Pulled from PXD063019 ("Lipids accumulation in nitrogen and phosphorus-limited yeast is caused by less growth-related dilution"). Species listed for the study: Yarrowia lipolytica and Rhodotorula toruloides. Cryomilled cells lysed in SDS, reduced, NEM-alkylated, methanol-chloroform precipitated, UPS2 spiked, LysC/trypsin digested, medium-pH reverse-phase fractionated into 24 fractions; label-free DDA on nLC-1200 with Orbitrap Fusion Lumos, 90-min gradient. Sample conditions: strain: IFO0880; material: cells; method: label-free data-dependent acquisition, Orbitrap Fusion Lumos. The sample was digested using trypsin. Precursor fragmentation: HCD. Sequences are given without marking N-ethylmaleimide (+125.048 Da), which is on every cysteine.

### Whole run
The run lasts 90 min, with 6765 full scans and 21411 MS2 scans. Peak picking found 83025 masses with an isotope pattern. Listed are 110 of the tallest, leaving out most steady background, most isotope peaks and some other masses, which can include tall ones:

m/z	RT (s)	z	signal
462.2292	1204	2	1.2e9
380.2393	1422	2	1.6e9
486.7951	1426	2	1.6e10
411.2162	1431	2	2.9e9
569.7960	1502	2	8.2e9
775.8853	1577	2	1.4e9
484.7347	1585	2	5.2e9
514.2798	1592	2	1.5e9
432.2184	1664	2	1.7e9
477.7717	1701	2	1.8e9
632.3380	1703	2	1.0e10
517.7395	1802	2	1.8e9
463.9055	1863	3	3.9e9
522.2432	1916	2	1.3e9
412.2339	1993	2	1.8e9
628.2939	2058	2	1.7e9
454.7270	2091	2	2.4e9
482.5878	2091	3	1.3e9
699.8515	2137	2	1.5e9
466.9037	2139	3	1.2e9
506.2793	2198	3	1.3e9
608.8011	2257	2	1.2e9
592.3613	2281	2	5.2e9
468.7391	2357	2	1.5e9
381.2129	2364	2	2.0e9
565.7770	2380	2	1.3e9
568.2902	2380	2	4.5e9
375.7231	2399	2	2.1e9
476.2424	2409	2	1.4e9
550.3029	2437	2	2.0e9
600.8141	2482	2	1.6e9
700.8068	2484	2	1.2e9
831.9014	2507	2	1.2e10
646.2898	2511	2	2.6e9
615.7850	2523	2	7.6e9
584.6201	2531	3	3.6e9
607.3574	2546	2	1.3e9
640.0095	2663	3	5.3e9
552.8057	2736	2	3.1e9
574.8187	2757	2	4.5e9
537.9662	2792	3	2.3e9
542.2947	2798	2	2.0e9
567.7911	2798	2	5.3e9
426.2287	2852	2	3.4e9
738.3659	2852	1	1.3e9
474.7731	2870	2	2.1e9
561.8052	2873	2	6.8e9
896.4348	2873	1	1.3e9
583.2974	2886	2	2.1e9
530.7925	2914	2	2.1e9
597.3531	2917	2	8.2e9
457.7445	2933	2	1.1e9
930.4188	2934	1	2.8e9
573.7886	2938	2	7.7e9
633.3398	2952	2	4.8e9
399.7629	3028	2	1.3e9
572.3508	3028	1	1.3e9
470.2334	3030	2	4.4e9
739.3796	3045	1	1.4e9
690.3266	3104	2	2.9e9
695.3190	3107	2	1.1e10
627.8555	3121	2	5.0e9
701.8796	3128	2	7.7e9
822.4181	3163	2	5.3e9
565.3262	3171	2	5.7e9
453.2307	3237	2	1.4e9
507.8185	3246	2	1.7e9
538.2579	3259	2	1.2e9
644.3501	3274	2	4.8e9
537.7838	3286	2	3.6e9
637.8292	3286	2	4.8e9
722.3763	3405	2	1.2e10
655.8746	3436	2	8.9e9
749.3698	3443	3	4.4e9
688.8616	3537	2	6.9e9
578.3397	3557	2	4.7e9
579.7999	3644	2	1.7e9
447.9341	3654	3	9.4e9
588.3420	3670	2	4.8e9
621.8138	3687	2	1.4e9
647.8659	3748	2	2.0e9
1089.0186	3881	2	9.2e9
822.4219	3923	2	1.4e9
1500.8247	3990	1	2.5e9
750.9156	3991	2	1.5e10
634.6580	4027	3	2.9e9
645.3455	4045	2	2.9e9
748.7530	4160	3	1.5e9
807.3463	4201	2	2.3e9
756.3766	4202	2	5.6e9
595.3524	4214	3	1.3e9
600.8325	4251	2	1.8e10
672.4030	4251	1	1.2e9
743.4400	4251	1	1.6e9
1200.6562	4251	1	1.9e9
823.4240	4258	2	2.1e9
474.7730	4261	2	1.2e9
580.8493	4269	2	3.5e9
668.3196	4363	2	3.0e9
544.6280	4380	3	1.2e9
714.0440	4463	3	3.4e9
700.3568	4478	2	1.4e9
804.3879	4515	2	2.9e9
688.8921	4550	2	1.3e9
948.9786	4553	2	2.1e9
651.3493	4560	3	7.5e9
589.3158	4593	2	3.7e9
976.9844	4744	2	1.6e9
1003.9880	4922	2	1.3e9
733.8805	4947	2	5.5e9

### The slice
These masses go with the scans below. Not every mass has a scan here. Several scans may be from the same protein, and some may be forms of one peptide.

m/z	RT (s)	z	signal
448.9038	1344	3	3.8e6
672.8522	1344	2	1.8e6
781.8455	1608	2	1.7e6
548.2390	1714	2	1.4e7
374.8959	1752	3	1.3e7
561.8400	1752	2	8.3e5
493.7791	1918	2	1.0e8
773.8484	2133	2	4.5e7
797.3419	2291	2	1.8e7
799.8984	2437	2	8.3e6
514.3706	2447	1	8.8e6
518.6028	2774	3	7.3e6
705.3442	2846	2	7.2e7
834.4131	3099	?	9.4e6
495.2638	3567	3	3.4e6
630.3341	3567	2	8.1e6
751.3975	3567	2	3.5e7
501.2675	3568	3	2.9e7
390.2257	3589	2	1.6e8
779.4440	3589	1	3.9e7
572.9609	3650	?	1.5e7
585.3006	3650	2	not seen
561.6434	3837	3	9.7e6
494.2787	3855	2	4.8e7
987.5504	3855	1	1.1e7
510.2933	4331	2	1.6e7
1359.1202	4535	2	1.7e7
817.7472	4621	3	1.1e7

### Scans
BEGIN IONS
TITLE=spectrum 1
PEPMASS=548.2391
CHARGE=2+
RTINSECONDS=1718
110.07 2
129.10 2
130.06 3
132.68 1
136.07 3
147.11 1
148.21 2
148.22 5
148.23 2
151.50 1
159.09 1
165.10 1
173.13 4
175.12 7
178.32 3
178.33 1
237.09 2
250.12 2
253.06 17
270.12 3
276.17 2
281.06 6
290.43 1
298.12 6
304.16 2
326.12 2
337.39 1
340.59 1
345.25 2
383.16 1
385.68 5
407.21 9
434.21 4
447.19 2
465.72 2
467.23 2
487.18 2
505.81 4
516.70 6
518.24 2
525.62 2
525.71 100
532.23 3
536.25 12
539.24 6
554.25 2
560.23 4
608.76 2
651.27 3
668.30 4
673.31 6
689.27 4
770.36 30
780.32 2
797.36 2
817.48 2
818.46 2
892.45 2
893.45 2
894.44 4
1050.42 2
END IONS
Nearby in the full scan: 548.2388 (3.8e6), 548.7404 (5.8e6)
Interpretation: CPPHEMTR 99%
Peak annotations: 175.12 y1, 276.17 y2, 407.21 y3, 536.25 y4, 673.31 y5, 770.36 y6, 385.68 y6 2+, 434.21 y7 2+, 326.12 b2, 560.23 b4, 689.27 b5, 518.24 y4-H2O, 298.12 a2, 532.23 a4, 539.24 parent-H2O 2+, 110.07 imm(H)

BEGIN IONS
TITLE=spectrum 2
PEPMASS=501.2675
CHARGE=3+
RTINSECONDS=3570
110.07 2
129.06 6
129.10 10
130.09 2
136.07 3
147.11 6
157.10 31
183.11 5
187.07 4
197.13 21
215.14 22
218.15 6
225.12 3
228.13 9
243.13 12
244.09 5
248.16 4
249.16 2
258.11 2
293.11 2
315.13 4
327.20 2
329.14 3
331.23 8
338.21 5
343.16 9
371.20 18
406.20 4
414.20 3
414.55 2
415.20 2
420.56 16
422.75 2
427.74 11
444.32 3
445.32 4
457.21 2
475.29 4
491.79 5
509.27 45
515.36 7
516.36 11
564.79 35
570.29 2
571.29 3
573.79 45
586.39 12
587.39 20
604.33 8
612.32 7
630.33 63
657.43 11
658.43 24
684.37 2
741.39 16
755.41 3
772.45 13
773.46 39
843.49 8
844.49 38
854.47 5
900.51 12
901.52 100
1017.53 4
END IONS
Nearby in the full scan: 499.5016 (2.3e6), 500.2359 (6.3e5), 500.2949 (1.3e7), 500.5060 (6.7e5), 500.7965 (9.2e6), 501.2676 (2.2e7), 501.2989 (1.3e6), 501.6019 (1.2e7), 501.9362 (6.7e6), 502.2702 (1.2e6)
Interpretation: EILEYLHEVQTK 99%
Peak annotations: 147.11 y1, 248.16 y2, 475.29 y4, 604.33 y5, 741.39 y6, 371.20 y6 2+, 854.47 y7, 427.74 y7 2+, 1017.53 y8, 509.27 y8 2+, 573.79 y9 2+, 630.33 y10 2+, 420.56 y10 3+, 243.13 b2, 129.10 y1-H2O, 130.09 y1-NH3, 564.79 y9-H2O 2+, 225.12 b2-H2O, 338.21 b3-H2O, 215.14 a2, 406.20 internal-LEY, 110.07 imm(H), 136.07 imm(Y)

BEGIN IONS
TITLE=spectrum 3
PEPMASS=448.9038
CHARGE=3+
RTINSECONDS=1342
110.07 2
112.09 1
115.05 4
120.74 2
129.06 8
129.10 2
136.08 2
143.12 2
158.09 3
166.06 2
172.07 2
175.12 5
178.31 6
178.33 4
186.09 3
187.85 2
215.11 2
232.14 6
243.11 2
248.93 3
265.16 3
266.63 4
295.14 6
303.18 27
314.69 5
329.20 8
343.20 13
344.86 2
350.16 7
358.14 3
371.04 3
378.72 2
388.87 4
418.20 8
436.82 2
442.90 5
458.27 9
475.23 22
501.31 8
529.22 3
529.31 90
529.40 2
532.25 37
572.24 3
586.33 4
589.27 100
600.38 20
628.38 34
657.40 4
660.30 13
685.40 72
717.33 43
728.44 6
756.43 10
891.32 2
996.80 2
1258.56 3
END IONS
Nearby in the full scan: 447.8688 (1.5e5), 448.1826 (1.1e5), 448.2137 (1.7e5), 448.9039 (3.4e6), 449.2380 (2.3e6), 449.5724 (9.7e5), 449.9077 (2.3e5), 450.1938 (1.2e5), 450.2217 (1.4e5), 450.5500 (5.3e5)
Interpretation: RTSLAVGAGGGDAGR 99%
Peak annotations: 175.12 y1, 232.14 y2, 303.18 y3, 418.20 y4, 475.23 y5, 532.25 y6, 266.63 y6 2+, 589.27 y7, 295.14 y7 2+, 660.30 y8, 717.33 y9, 458.27 b4, 529.31 b5, 265.16 b5 2+, 628.38 b6, 314.69 b6 2+, 685.40 b7, 343.20 b7 2+, 756.43 b8, 378.72 b8 2+, 158.09 y1-NH3, 215.11 y2-NH3, 572.24 y7-NH3, 350.16 y9-H2O 2+, 501.31 a5, 600.38 a6, 728.44 a8, 442.90 parent-H2O 3+, 115.05 internal-GG, 129.06 internal-GA, 172.07 internal-GGG, 186.09 internal-GAG, 243.11 internal-GAGG, 112.09 imm(R-NH3)

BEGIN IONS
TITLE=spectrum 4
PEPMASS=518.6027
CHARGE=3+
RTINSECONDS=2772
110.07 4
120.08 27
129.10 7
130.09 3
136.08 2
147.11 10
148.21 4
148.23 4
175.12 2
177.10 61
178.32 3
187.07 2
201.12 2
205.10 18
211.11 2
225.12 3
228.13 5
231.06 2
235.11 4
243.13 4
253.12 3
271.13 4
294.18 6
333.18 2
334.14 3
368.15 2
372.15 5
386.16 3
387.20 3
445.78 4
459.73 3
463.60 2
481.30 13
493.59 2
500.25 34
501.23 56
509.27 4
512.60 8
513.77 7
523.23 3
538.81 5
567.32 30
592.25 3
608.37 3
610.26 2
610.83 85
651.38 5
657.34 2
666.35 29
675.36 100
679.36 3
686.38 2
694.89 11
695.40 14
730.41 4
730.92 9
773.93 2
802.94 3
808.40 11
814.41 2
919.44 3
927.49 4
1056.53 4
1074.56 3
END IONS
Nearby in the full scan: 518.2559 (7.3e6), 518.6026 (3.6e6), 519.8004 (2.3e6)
Interpretation: unidentified

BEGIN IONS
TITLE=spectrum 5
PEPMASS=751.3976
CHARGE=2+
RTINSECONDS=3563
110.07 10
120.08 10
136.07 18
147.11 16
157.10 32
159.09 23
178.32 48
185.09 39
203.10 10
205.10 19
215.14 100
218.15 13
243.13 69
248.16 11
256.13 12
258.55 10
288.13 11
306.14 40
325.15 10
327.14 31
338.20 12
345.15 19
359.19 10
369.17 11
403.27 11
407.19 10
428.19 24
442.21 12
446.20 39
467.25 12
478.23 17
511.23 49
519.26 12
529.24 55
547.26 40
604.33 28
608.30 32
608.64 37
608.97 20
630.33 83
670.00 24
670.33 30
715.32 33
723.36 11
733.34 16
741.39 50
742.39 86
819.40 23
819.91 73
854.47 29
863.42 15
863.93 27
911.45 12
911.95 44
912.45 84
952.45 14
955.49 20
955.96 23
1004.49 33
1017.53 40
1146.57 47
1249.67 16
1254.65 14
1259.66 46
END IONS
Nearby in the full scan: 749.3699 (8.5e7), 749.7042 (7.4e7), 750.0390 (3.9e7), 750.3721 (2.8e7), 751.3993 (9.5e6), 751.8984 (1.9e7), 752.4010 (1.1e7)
The same neutral mass as scan 2, in a different charge state and at about the same time. Recurring here: that scan's b2, y1, y2, y5, y6, y7, y8 and y10 2+.
Interpretation: EILEYLHEVQTK 99%
Peak annotations: 147.11 y1, 248.16 y2, 604.33 y5, 741.39 y6, 854.47 y7, 1017.53 y8, 1146.57 y9, 1259.66 y10, 630.33 y10 2+, 243.13 b2, 359.19 y3-NH3, 338.20 b3-H2O, 467.25 b4-H2O, 215.14 a2, 742.39 parent-H2O 2+, 110.07 imm(H), 136.07 imm(Y)

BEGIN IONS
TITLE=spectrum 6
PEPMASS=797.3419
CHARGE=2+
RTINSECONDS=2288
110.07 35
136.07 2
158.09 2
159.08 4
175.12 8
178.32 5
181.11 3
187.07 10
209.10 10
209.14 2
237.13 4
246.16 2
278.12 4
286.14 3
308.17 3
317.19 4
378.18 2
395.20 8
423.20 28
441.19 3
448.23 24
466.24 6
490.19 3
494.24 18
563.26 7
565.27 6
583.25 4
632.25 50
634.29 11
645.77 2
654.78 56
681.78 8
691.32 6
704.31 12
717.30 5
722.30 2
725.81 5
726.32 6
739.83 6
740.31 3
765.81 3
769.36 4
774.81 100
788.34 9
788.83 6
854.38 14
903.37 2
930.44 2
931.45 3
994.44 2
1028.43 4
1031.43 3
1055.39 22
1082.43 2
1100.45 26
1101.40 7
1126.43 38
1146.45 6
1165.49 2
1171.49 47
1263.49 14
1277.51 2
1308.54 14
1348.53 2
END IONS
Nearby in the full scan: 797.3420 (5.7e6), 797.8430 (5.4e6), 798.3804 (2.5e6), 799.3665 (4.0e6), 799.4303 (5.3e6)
Interpretation: no reliable match

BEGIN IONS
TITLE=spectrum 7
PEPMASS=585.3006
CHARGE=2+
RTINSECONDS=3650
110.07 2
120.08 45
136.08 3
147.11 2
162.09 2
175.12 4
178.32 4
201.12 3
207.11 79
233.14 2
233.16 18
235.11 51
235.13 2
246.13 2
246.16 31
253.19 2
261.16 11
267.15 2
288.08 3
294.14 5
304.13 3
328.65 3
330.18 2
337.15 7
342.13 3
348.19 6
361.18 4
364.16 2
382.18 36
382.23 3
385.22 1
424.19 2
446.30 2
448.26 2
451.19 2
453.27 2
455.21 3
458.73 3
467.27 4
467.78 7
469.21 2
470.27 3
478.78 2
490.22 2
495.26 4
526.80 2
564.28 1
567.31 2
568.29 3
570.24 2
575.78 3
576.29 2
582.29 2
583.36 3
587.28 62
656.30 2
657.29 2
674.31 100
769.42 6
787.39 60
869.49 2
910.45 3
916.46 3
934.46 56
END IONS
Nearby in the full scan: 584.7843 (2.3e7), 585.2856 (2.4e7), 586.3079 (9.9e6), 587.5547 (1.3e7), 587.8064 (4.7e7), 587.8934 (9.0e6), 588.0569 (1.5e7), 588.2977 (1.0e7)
Interpretation: DDGLWHLSVK 55%
Peak annotations: 147.11 y1, 446.30 y4, 583.36 y5, 769.42 y6, 385.22 y6 2+, 470.27 y8 2+, 288.08 b3, 576.29 parent-H2O 2+, 110.07 imm(H)

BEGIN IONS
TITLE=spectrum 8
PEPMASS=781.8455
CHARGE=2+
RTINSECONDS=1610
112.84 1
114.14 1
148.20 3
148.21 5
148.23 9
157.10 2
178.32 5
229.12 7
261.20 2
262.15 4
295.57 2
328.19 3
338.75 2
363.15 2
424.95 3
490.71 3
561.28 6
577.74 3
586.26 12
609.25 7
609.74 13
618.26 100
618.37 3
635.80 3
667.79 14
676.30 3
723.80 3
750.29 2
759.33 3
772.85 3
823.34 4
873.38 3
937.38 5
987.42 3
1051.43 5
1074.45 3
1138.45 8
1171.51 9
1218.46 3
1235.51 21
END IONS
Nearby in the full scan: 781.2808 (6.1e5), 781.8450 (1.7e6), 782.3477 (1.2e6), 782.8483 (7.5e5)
Interpretation: LDVPSNNM(+15.99)DNANSR 99%
Peak annotations: 262.15 y2, 561.28 y5, 676.30 y6, 823.34 y7, 937.38 y8, 1051.43 y9, 1138.45 y10, 1235.51 y11, 618.26 y11 2+, 667.79 y12 2+, 229.12 b2, 328.19 b3, 873.38 y8-CH4SO, 987.42 y9-CH4SO, 1171.51 y11-CH4SO, 1218.46 y11-NH3, 586.26 y11-CH4SO 2+, 609.25 y11-H2O 2+, 609.74 y11-NH3 2+, 635.80 y12-CH4SO 2+, 772.85 parent-H2O 2+

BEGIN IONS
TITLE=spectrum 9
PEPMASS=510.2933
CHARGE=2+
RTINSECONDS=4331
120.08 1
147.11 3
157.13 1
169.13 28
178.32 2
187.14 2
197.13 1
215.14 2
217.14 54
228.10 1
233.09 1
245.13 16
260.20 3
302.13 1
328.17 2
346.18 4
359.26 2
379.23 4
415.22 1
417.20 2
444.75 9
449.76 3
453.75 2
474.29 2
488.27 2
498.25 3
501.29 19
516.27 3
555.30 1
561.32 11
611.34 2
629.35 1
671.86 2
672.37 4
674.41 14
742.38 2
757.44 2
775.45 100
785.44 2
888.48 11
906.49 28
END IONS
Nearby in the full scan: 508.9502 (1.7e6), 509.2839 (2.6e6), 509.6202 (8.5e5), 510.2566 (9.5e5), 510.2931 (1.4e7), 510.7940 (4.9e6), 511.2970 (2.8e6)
Interpretation: IMTLSDVLK 99%
Peak annotations: 147.11 y1, 260.20 y2, 359.26 y3, 474.29 y4, 561.32 y5, 674.41 y6, 775.45 y7, 906.49 y8, 453.75 y8 2+, 245.13 b2, 346.18 b3, 757.44 y7-H2O, 379.23 y7-H2O 2+, 888.48 y8-H2O, 444.75 y8-H2O 2+, 328.17 b3-H2O, 742.38 b7-H2O, 217.14 a2, 501.29 parent-H2O 2+, 187.14 internal-TL-CO, 197.13 internal-TL-H2O, 215.14 internal-TL, 233.09 internal-MT, 302.13 internal-SDV, 415.22 internal-LSDV, 417.20 internal-TLSD

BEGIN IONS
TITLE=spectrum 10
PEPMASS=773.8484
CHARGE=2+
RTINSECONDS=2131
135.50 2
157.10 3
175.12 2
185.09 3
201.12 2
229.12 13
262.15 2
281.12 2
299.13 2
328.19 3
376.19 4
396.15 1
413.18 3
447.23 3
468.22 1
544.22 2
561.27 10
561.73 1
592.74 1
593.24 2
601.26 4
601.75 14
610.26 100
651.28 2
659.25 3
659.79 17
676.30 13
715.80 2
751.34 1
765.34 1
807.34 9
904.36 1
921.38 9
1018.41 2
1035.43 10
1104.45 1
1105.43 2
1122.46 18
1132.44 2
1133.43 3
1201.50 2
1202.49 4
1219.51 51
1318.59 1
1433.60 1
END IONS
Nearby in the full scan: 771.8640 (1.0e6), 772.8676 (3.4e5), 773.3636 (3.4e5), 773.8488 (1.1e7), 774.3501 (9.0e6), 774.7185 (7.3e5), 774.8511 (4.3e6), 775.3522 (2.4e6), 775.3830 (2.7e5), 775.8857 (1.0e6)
Compared with scan 8, this peptide measures about 15.99 Da lighter. Shared peaks include scan 8's b2, b3, y2, y5 and y6. Shifted by that mass: that scan's y7 to 807.34, y8 to 921.38, y9 to 1035.43, y10 to 1122.46, y11 to 1219.51.
Interpretation: LDVPSNNMDNANSR 99%
Peak annotations: 175.12 y1, 262.15 y2, 376.19 y3, 447.23 y4, 561.27 y5, 676.30 y6, 807.34 y7, 921.38 y8, 1035.43 y9, 1122.46 y10, 561.73 y10 2+, 1219.51 y11, 610.26 y11 2+, 1318.59 y12, 659.79 y12 2+, 1433.60 y13, 229.12 b2, 328.19 b3, 904.36 y8-NH3, 1018.41 y9-NH3, 1104.45 y10-H2O, 1105.43 y10-NH3, 1201.50 y11-H2O, 1202.49 y11-NH3, 601.26 y11-H2O 2+, 601.75 y11-NH3 2+, 651.28 y12-NH3 2+, 201.12 a2, 765.34 parent-NH3 2+, 157.10 internal-PS-CO, 185.09 internal-PS, 281.12 internal-PSN-H2O, 299.13 internal-PSN, 413.18 internal-PSNN

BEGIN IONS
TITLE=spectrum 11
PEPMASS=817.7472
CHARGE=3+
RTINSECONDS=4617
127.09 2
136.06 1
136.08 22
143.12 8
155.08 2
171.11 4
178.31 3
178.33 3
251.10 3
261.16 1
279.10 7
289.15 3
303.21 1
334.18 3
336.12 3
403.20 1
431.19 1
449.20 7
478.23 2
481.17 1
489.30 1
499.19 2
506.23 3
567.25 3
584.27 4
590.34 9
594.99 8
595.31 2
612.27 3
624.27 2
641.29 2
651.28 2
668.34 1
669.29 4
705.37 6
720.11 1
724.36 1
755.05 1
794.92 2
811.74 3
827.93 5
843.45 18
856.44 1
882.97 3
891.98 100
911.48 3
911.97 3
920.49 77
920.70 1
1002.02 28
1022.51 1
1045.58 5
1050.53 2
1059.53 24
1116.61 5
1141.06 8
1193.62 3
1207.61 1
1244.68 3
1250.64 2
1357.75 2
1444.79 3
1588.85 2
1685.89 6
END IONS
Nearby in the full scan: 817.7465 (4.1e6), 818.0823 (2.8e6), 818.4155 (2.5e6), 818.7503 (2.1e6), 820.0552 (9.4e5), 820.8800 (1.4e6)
Interpretation: GLYDYGPPGSSLQANIIDTWRK 99%
Peak annotations: 303.21 y2, 489.30 y3, 590.34 y4, 705.37 y5, 1045.58 y8, 1116.61 y9, 1244.68 y10, 1357.75 y11, 1444.79 y12, 1588.85 y14, 794.92 y14 2+, 1685.89 y15, 843.45 y15 2+, 891.98 y16 2+, 920.49 y17 2+, 1002.02 y18 2+, 1059.53 y19 2+, 1141.06 y20 2+, 171.11 b2, 334.18 b3, 449.20 b4, 612.27 b5, 669.29 b6, 882.97 y16-H2O 2+, 911.48 y17-H2O 2+, 911.97 y17-NH3 2+, 1050.53 y19-H2O 2+, 431.19 b4-H2O, 651.28 b6-H2O, 143.12 a2, 584.27 a5, 641.29 a6, 811.74 parent-H2O 3+, 127.09 internal-GP-CO, 155.08 internal-GP, 251.10 internal-YD-CO, 279.10 internal-YD, 336.12 internal-DYG, 499.19 internal-YDYG, 136.08 imm(Y)

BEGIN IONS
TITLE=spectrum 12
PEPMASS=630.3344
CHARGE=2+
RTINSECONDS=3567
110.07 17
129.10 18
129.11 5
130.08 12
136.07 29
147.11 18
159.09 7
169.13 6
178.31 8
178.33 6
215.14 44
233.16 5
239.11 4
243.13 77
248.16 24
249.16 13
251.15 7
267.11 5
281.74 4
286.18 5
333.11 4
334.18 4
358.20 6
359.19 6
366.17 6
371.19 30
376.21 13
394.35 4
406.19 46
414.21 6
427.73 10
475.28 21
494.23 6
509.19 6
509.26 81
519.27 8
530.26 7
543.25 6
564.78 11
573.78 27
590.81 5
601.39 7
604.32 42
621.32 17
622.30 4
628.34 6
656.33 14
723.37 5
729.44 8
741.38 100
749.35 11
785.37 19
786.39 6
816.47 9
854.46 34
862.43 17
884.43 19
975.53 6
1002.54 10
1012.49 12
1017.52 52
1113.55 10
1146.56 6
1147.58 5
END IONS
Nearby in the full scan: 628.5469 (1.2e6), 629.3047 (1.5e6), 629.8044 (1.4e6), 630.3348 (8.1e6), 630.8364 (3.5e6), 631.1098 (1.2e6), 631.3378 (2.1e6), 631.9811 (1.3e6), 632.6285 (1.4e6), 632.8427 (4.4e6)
Against scan 5, this peptide measures about 242.13 Da lighter. The two peak together, so the shorter may have broken off the longer in the ion source. Shared peaks include that scan's y1, y2, y5, y6, y7, y8 and y9. Shifted by that mass, divided by the ion's charge: that scan's y10 2+ to 509.26 (y8 2+ here).
Interpretation: LEYLHEVQTK 99%
Peak annotations: 147.11 y1, 248.16 y2, 376.21 y3, 475.28 y4, 604.32 y5, 741.38 y6, 371.19 y6 2+, 854.46 y7, 427.73 y7 2+, 1017.52 y8, 509.26 y8 2+, 1146.56 y9, 573.78 y9 2+, 243.13 b2, 406.19 b3, 519.27 b4, 656.33 b5, 785.37 b6, 884.43 b7, 1012.49 b8, 1113.55 b9, 129.10 y1-H2O, 130.08 y1-NH3, 358.20 y3-H2O, 359.19 y3-NH3, 723.37 y6-H2O, 564.78 y9-H2O 2+, 215.14 a2, 628.34 a5, 621.32 parent-H2O 2+, 239.11 internal-HE-CO, 251.15 internal-LH, 267.11 internal-HE, 366.17 internal-HEV, 414.21 internal-YLH, 494.23 internal-HEVQ, 543.25 internal-EYLH, 110.07 imm(H), 136.07 imm(Y)

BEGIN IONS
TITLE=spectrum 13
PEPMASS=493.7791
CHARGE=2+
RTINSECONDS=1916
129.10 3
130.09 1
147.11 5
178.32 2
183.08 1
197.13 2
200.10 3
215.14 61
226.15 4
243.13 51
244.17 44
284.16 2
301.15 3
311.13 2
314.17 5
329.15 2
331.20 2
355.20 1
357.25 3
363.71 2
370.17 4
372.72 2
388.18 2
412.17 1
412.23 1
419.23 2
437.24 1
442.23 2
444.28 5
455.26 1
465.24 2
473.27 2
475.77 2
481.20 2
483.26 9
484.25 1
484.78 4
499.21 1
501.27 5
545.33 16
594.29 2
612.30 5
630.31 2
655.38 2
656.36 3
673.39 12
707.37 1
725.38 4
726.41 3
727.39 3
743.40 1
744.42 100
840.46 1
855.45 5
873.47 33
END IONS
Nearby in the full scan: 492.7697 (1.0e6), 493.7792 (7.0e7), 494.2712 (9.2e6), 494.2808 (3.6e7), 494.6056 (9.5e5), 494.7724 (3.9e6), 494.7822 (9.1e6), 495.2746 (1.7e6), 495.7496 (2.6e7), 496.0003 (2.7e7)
Interpretation: LEAQTSIPK 99%
Peak annotations: 147.11 y1, 244.17 y2, 357.25 y3, 444.28 y4, 545.33 y5, 673.39 y6, 744.42 y7, 372.72 y7 2+, 873.47 y8, 437.24 y8 2+, 243.13 b2, 314.17 b3, 442.23 b4, 630.31 b6, 743.40 b7, 129.10 y1-H2O, 130.09 y1-NH3, 226.15 y2-H2O, 655.38 y6-H2O, 656.36 y6-NH3, 726.41 y7-H2O, 363.71 y7-H2O 2+, 855.45 y8-H2O, 612.30 b6-H2O, 725.38 b7-H2O, 215.14 a2, 484.78 parent-H2O 2+, 200.10 internal-AQ, 301.15 internal-AQT, 311.13 internal-EAQ-H2O, 329.15 internal-EAQ, 388.18 internal-AQTS

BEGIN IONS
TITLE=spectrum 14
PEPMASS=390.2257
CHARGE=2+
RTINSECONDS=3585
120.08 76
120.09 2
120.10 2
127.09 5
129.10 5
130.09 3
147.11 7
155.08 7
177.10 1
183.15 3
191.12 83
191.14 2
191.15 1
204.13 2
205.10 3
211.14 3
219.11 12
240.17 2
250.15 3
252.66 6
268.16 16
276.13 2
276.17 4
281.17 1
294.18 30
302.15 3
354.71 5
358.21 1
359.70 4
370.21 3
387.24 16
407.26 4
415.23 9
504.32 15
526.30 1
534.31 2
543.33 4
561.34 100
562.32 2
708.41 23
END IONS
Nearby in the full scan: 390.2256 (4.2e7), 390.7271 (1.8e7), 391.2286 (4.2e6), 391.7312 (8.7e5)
Interpretation: AFGPLFK 99%
Peak annotations: 147.11 y1, 294.18 y2, 407.26 y3, 504.32 y4, 252.66 y4 2+, 561.34 y5, 281.17 y5 2+, 708.41 y6, 354.71 y6 2+, 219.11 b2, 276.13 b3, 129.10 y1-H2O, 130.09 y1-NH3, 276.17 y2-H2O, 191.12 a2, 127.09 internal-GP-CO, 155.08 internal-GP, 177.10 internal-FG-CO, 183.15 internal-PL-CO, 205.10 internal-FG, 211.14 internal-PL, 268.16 internal-GPL, 302.15 internal-FGP, 358.21 internal-PLF, 415.23 internal-FGPL, 120.08 imm(F)

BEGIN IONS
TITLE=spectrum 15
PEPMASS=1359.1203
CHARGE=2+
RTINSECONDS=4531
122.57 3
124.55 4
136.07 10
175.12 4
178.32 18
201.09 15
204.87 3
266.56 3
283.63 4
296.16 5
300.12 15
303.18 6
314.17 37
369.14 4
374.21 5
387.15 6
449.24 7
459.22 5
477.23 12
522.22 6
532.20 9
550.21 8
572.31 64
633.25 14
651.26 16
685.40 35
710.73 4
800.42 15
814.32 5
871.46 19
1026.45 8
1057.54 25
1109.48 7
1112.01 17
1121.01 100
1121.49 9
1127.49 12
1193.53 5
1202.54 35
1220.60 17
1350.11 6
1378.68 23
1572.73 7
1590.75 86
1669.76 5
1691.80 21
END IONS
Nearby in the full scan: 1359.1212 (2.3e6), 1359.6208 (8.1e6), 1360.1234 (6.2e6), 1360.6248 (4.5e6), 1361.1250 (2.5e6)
Interpretation: EALYPSDSYTPDGTYWADLPTAQR 99%
Peak annotations: 175.12 y1, 303.18 y2, 374.21 y3, 572.31 y5, 685.40 y6, 800.42 y7, 871.46 y8, 1057.54 y9, 1220.60 y10, 1378.68 y12, 1590.75 y14, 1691.80 y15, 1121.01 y20 2+, 1202.54 y21 2+, 201.09 b2, 314.17 b3, 477.23 b4, 1026.45 b9, 1127.49 b10, 1572.73 y14-H2O, 1112.01 y20-H2O 2+, 1193.53 y21-H2O 2+, 296.16 b3-H2O, 459.22 b4-H2O, 1109.48 b10-H2O, 449.24 a4, 1350.11 parent-H2O 2+, 300.12 internal-PSD, 387.15 internal-PSDS, 550.21 internal-PSDSY, 651.26 internal-PSDSYT, 136.07 imm(Y)

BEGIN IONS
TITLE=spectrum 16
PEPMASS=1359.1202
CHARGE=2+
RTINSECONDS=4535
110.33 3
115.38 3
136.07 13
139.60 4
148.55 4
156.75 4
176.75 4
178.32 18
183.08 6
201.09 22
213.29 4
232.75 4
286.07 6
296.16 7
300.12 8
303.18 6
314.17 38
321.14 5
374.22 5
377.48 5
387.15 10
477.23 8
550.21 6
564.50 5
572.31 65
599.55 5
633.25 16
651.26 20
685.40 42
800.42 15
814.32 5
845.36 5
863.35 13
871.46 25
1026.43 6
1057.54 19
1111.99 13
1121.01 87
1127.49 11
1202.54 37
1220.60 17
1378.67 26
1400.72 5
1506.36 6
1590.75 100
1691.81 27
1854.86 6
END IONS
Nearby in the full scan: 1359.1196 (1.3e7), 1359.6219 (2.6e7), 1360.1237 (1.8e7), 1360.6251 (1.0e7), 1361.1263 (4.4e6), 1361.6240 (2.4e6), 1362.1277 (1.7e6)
Same precursor as scan 15 and at about the same time. Shared peaks include scan 15's y8, y9, y10, y12, y14, y15, y20 2+ and y21 2+.
Interpretation: EALYPSDSYTPDGTYWADLPTAQR 99%
Peak annotations: 303.18 y2, 374.22 y3, 572.31 y5, 685.40 y6, 800.42 y7, 871.46 y8, 1057.54 y9, 1220.60 y10, 1378.67 y12, 1590.75 y14, 1691.81 y15, 1854.86 y16, 1121.01 y20 2+, 1202.54 y21 2+, 201.09 b2, 314.17 b3, 477.23 b4, 1026.43 b9, 1127.49 b10, 1111.99 y20-H2O 2+, 183.08 b2-H2O, 296.16 b3-H2O, 845.36 b8-H2O, 300.12 internal-PSD, 387.15 internal-PSDS, 550.21 internal-PSDSY, 651.26 internal-PSDSYT, 136.07 imm(Y)

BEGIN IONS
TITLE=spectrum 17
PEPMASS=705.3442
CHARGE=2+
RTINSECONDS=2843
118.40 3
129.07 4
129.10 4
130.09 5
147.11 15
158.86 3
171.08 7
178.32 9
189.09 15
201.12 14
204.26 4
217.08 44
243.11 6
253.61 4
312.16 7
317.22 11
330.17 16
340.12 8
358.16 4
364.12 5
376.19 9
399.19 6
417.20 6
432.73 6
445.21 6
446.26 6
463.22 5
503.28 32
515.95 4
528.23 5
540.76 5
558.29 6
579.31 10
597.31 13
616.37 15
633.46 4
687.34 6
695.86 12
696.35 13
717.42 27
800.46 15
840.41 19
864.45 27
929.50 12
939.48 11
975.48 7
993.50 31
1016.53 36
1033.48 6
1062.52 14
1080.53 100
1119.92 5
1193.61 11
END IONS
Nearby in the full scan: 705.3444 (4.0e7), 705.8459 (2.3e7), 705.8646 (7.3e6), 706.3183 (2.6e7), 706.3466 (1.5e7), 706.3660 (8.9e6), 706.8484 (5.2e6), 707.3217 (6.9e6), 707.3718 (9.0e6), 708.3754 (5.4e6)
Interpretation: TDISEM(+15.99)TIGEAVK 99%
Peak annotations: 147.11 y1, 317.22 y3, 446.26 y4, 503.28 y5, 616.37 y6, 717.42 y7, 864.45 y8, 432.73 y8 2+, 993.50 y9, 1080.53 y10, 540.76 y10 2+, 1193.61 y11, 597.31 y11 2+, 217.08 b2, 330.17 b3, 417.20 b4, 129.10 y1-H2O, 130.09 y1-NH3, 800.46 y8-CH4SO, 929.50 y9-CH4SO, 975.48 y9-H2O, 1016.53 y10-CH4SO, 1062.52 y10-H2O, 312.16 b3-H2O, 399.19 b4-H2O, 528.23 b5-H2O, 189.09 a2, 201.12 internal-IS, 364.12 internal-SEM(+15.99)

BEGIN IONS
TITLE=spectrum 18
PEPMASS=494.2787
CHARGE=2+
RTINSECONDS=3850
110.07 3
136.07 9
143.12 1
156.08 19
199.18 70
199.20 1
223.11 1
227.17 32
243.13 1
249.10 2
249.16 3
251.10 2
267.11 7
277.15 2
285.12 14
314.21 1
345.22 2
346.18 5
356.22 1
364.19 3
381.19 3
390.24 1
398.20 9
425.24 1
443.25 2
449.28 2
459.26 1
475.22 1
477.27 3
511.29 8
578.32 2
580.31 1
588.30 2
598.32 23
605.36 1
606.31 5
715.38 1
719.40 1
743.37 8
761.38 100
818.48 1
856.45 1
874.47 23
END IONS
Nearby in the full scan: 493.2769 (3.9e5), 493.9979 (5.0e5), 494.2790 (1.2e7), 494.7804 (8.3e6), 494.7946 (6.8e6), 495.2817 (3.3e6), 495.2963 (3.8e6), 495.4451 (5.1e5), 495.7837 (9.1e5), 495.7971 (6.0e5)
Interpretation: ILYSLLEH 85%; else ILYSLIEH 10%
Peak annotations (first sequence): 156.08 y1, 285.12 y2, 398.20 y3, 511.29 y4, 598.32 y5, 761.38 y6, 381.19 y6 2+, 874.47 y7, 227.17 b2, 390.24 b3, 477.27 b4, 267.11 y2-H2O, 580.31 y5-H2O, 743.37 y6-H2O, 856.45 y7-H2O, 459.26 b4-H2O, 199.18 a2, 449.28 a4, 223.11 internal-YS-CO, 243.13 internal-LE, 249.16 internal-LY-CO, 251.10 internal-YS, 277.15 internal-LY, 314.21 internal-SLL, 346.18 internal-LYS-H2O, 356.22 internal-LLE, 364.19 internal-LYS, 443.25 internal-SLLE, 110.07 imm(H), 136.07 imm(Y)

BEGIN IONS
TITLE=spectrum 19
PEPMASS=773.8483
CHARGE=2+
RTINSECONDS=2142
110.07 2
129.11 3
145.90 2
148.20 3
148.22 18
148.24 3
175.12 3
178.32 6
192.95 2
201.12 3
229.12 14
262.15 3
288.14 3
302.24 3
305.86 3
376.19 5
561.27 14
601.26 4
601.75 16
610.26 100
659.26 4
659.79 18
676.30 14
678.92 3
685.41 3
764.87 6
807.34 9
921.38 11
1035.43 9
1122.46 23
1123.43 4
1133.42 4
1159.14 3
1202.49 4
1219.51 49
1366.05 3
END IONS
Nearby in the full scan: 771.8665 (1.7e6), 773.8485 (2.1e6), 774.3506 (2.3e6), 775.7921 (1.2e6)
The same precursor as scan 10 and at about the same time. Recurring here: that scan's y6, y7, y8, y9, y10, y11, y11 2+ and y12 2+.
Interpretation: LDVPSNNMDNANSR 99%
Peak annotations: 175.12 y1, 262.15 y2, 376.19 y3, 561.27 y5, 676.30 y6, 807.34 y7, 921.38 y8, 1035.43 y9, 1122.46 y10, 1219.51 y11, 610.26 y11 2+, 659.79 y12 2+, 229.12 b2, 1202.49 y11-NH3, 601.26 y11-H2O 2+, 601.75 y11-NH3 2+, 201.12 a2, 129.11 imm(R)

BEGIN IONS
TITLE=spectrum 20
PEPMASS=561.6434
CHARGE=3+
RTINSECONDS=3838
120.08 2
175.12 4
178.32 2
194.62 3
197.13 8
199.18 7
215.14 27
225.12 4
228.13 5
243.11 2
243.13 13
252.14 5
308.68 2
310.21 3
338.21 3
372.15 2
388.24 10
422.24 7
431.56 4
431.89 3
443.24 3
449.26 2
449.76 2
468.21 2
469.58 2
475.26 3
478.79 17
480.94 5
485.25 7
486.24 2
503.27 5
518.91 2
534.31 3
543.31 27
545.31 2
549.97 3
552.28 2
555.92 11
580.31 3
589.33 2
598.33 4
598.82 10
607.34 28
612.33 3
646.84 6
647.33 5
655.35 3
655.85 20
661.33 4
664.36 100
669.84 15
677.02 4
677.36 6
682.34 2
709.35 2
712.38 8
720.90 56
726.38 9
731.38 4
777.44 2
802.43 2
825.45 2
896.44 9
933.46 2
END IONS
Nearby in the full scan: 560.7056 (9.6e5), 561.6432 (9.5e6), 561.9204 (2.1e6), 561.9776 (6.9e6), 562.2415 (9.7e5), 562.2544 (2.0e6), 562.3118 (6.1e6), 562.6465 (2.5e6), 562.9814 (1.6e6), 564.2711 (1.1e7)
Interpretation: ELINQELNLIDGRR 99%
Peak annotations: 175.12 y1, 388.24 y3, 194.62 y3 2+, 503.27 y4, 252.14 y4 2+, 308.68 y5 2+, 422.24 y7 2+, 478.79 y8 2+, 543.31 y9 2+, 607.34 y10 2+, 664.36 y11 2+, 443.24 y11 3+, 720.90 y12 2+, 480.94 y12 3+, 777.44 y13 2+, 243.13 b2, 485.25 y4-H2O, 486.24 y4-NH3, 534.31 y9-H2O 2+, 598.82 y10-NH3 2+, 655.35 y11-H2O 2+, 655.85 y11-NH3 2+, 712.38 y12-NH3 2+, 225.12 b2-H2O, 338.21 b3-H2O, 580.31 b5-H2O, 709.35 b6-H2O, 215.14 a2, 228.13 internal-IN, 243.11 internal-NQ, 372.15 internal-NQE

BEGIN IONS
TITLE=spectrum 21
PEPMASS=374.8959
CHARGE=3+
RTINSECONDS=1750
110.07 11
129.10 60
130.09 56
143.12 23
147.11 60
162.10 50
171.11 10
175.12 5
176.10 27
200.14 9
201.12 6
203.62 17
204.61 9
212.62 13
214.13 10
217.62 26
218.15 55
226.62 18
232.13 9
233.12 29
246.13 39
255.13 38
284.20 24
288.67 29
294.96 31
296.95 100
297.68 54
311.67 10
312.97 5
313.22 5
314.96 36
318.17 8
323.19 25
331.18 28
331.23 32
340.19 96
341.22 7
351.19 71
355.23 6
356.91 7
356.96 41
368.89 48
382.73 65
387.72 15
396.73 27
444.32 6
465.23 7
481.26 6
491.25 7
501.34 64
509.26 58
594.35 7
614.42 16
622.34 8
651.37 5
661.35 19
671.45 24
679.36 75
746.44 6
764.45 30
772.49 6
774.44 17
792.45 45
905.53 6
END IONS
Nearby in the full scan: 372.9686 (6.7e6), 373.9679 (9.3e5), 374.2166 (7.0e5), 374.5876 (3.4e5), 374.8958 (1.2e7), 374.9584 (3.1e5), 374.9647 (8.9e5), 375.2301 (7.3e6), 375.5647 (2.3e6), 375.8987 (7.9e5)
Interpretation: RGHTGIGILAK 99%
Peak annotations: 147.11 y1, 218.15 y2, 331.23 y3, 444.32 y4, 501.34 y5, 614.42 y6, 671.45 y7, 772.49 y8, 214.13 b2, 351.19 b3, 176.10 b3 2+, 226.62 b4 2+, 509.26 b5, 255.13 b5 2+, 622.34 b6, 311.67 b6 2+, 679.36 b7, 340.19 b7 2+, 792.45 b8, 396.73 b8 2+, 905.53 b9, 129.10 y1-H2O, 130.09 y1-NH3, 200.14 y2-H2O, 201.12 y2-NH3, 313.22 y3-H2O, 217.62 b4-H2O 2+, 491.25 b5-H2O, 246.13 b5-H2O 2+, 661.35 b7-H2O, 331.18 b7-H2O 2+, 774.44 b8-H2O, 387.72 b8-H2O 2+, 323.19 a3, 481.26 a5, 594.35 a6, 651.37 a7, 764.45 a8, 368.89 parent-H2O 3+, 143.12 internal-GI-CO, 171.11 internal-GI, 284.20 internal-IGI, 341.22 internal-GIGI, 355.23 internal-GILA, 110.07 imm(H)

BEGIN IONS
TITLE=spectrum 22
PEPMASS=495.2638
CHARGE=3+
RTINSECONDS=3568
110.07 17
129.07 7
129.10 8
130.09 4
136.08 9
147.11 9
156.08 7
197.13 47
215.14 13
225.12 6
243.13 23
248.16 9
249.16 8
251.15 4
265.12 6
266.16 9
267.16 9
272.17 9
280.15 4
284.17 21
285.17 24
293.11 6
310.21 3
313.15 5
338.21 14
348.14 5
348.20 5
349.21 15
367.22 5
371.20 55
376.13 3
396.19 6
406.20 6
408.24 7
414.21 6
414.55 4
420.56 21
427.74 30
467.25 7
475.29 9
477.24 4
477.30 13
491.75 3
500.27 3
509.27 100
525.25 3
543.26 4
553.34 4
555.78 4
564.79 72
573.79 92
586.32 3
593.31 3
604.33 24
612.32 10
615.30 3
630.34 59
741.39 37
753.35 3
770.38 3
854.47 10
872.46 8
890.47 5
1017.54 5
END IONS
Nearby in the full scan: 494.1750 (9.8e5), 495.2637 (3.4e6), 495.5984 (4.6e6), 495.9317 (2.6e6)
Compared with scan 5, the neutral mass is about 18.01 Da lighter. The peaks in common include scan 5's y1, y2, y5, y6, y7, y8 and y10 2+. Shifted by that mass: that scan's b2 to 225.12.
Interpretation: (-18.01)-EILEYLHEVQTK 75%
Peak annotations: 147.11 y1, 248.16 y2, 475.29 y4, 604.33 y5, 741.39 y6, 371.20 y6 2+, 854.47 y7, 427.74 y7 2+, 1017.54 y8, 509.27 y8 2+, 573.79 y9 2+, 630.34 y10 2+, 420.56 y10 3+, 225.12 b2, 338.21 b3, 467.25 b4, 129.10 y1-H2O, 130.09 y1-NH3, 586.32 y5-H2O, 500.27 y8-H2O 2+, 564.79 y9-H2O 2+, 197.13 a2, 310.21 a3, 215.14 internal-LE-CO, 243.13 internal-LE, 251.15 internal-LH, 265.12 internal-EY-CO, 293.11 internal-EY, 406.20 internal-LEY, 414.21 internal-YLH, 543.26 internal-EYLH, 110.07 imm(H), 136.08 imm(Y)

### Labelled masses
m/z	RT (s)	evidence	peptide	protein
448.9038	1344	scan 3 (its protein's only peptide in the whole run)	RTSLAVGAGGGDAGR	BY PROTMAP: gi|472582287|gb|EMS19979.1| vacuolar amino acid transporter 4 [Rhodosporidium toruloides NP11] gi|647400192|emb|CDR45461.1| RHTO0S11e00452g1_1 [Rhodosporidium toruloides] (A0A0K3CAM6) (rests on one peptide)
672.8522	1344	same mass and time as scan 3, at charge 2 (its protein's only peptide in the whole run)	RTSLAVGAGGGDAGR	BY PROTMAP: gi|472582287|gb|EMS19979.1| vacuolar amino acid transporter 4 [Rhodosporidium toruloides NP11] gi|647400192|emb|CDR45461.1| RHTO0S11e00452g1_1 [Rhodosporidium toruloides] (A0A0K3CAM6) (rests on one peptide)
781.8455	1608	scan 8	LDVPSNNM(+15.99)DNANSR	histone deacetylase (A0A2T0A5N9)
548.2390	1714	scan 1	CPPHEMTR	histone deacetylase (A0A2T0A5N9)
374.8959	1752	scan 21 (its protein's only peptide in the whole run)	RGHTGIGILAK	FGENESH: predicted gene_3.98 protein (A0A0K3CF28) (rests on one peptide)
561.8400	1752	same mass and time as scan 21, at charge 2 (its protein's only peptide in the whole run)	RGHTGIGILAK	FGENESH: predicted gene_3.98 protein (A0A0K3CF28) (rests on one peptide)
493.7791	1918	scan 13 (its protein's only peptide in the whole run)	LEAQTSIPK	Protein YOP1 (A0A2T0A8B6) (rests on one peptide)
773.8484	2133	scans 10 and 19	LDVPSNNMDNANSR	histone deacetylase (A0A2T0A5N9)
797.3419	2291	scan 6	unlabelled	-
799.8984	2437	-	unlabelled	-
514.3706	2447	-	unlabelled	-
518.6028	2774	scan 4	unlabelled	-
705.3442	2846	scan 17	TDISEM(+15.99)TIGEAVK	glycine--tRNA ligase (A0A2T0A7F7)
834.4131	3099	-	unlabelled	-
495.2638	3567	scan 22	(-18.01)-EILEYLHEVQTK (uncertain)	RHTO0S11e04676g1_1 (A0A061B8S2), if the peptide is right
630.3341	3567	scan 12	LEYLHEVQTK	RHTO0S11e04676g1_1 (A0A061B8S2)
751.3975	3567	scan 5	EILEYLHEVQTK	RHTO0S11e04676g1_1 (A0A061B8S2)
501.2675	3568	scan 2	EILEYLHEVQTK	RHTO0S11e04676g1_1 (A0A061B8S2)
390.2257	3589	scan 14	AFGPLFK	glycine--tRNA ligase (A0A2T0A7F7)
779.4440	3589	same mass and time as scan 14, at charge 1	AFGPLFK	glycine--tRNA ligase (A0A2T0A7F7)
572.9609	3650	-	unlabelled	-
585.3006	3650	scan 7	DDGLWHLSVK (uncertain)	RHTO0S11e04676g1_1 (A0A061B8S2), if the peptide is right
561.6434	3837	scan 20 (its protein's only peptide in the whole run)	ELINQELNLIDGRR	BY PROTMAP: gi|472580302|gb|EMS18118.1| KH domain protein [Rhodosporidium toruloides NP11] gi|647394248|emb|CDR35476.1| RHTO0S01e00100g1_1 [Rhodosporidium toruloides] (A0A0K3CL08) (rests on one peptide)
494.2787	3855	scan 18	ILYSLLEH	glycine--tRNA ligase (A0A2T0A7F7)
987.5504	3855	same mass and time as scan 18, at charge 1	ILYSLLEH	glycine--tRNA ligase (A0A2T0A7F7)
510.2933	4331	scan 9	IMTLSDVLK	glycine--tRNA ligase (A0A2T0A7F7)
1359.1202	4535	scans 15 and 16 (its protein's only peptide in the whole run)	EALYPSDSYTPDGTYWADLPTAQR	BY PROTMAP: gi|472583872|gb|EMS21488.1| MFS phosphate transporter [Rhodosporidium toruloides NP11] gi|647403642|emb|CDR49731.1| RHTO0S31e00342g1_1 [Rhodosporidium toruloides] (A0A0K3CR36) (rests on one peptide)
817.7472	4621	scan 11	GLYDYGPPGSSLQANIIDTWRK	glycine--tRNA ligase (A0A2T0A7F7)

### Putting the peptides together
- Scans 1, 8, 10 and 19: 2 peptides of histone deacetylase (AAT19DRAFT_16078, A0A2T0A5N9). These scans cover residues 70-77 and 354-367 of its 572 residues.
- Scans 2, 5 and 12: 2 peptides of RHTO0S11e04676g1_1 (RHTO0S_11e04676g, A0A061B8S2). These scans cover residues 104-115 of its 539 residues. Scans 7 and 22 may belong here too.
- Scans 9, 11, 14, 17 and 18: 5 peptides of glycine--tRNA ligase (AAT19DRAFT_15504, A0A2T0A7F7). These scans cover residues 115-136, 151-159, 384-396, 502-508 and 583-590 of its 729 residues.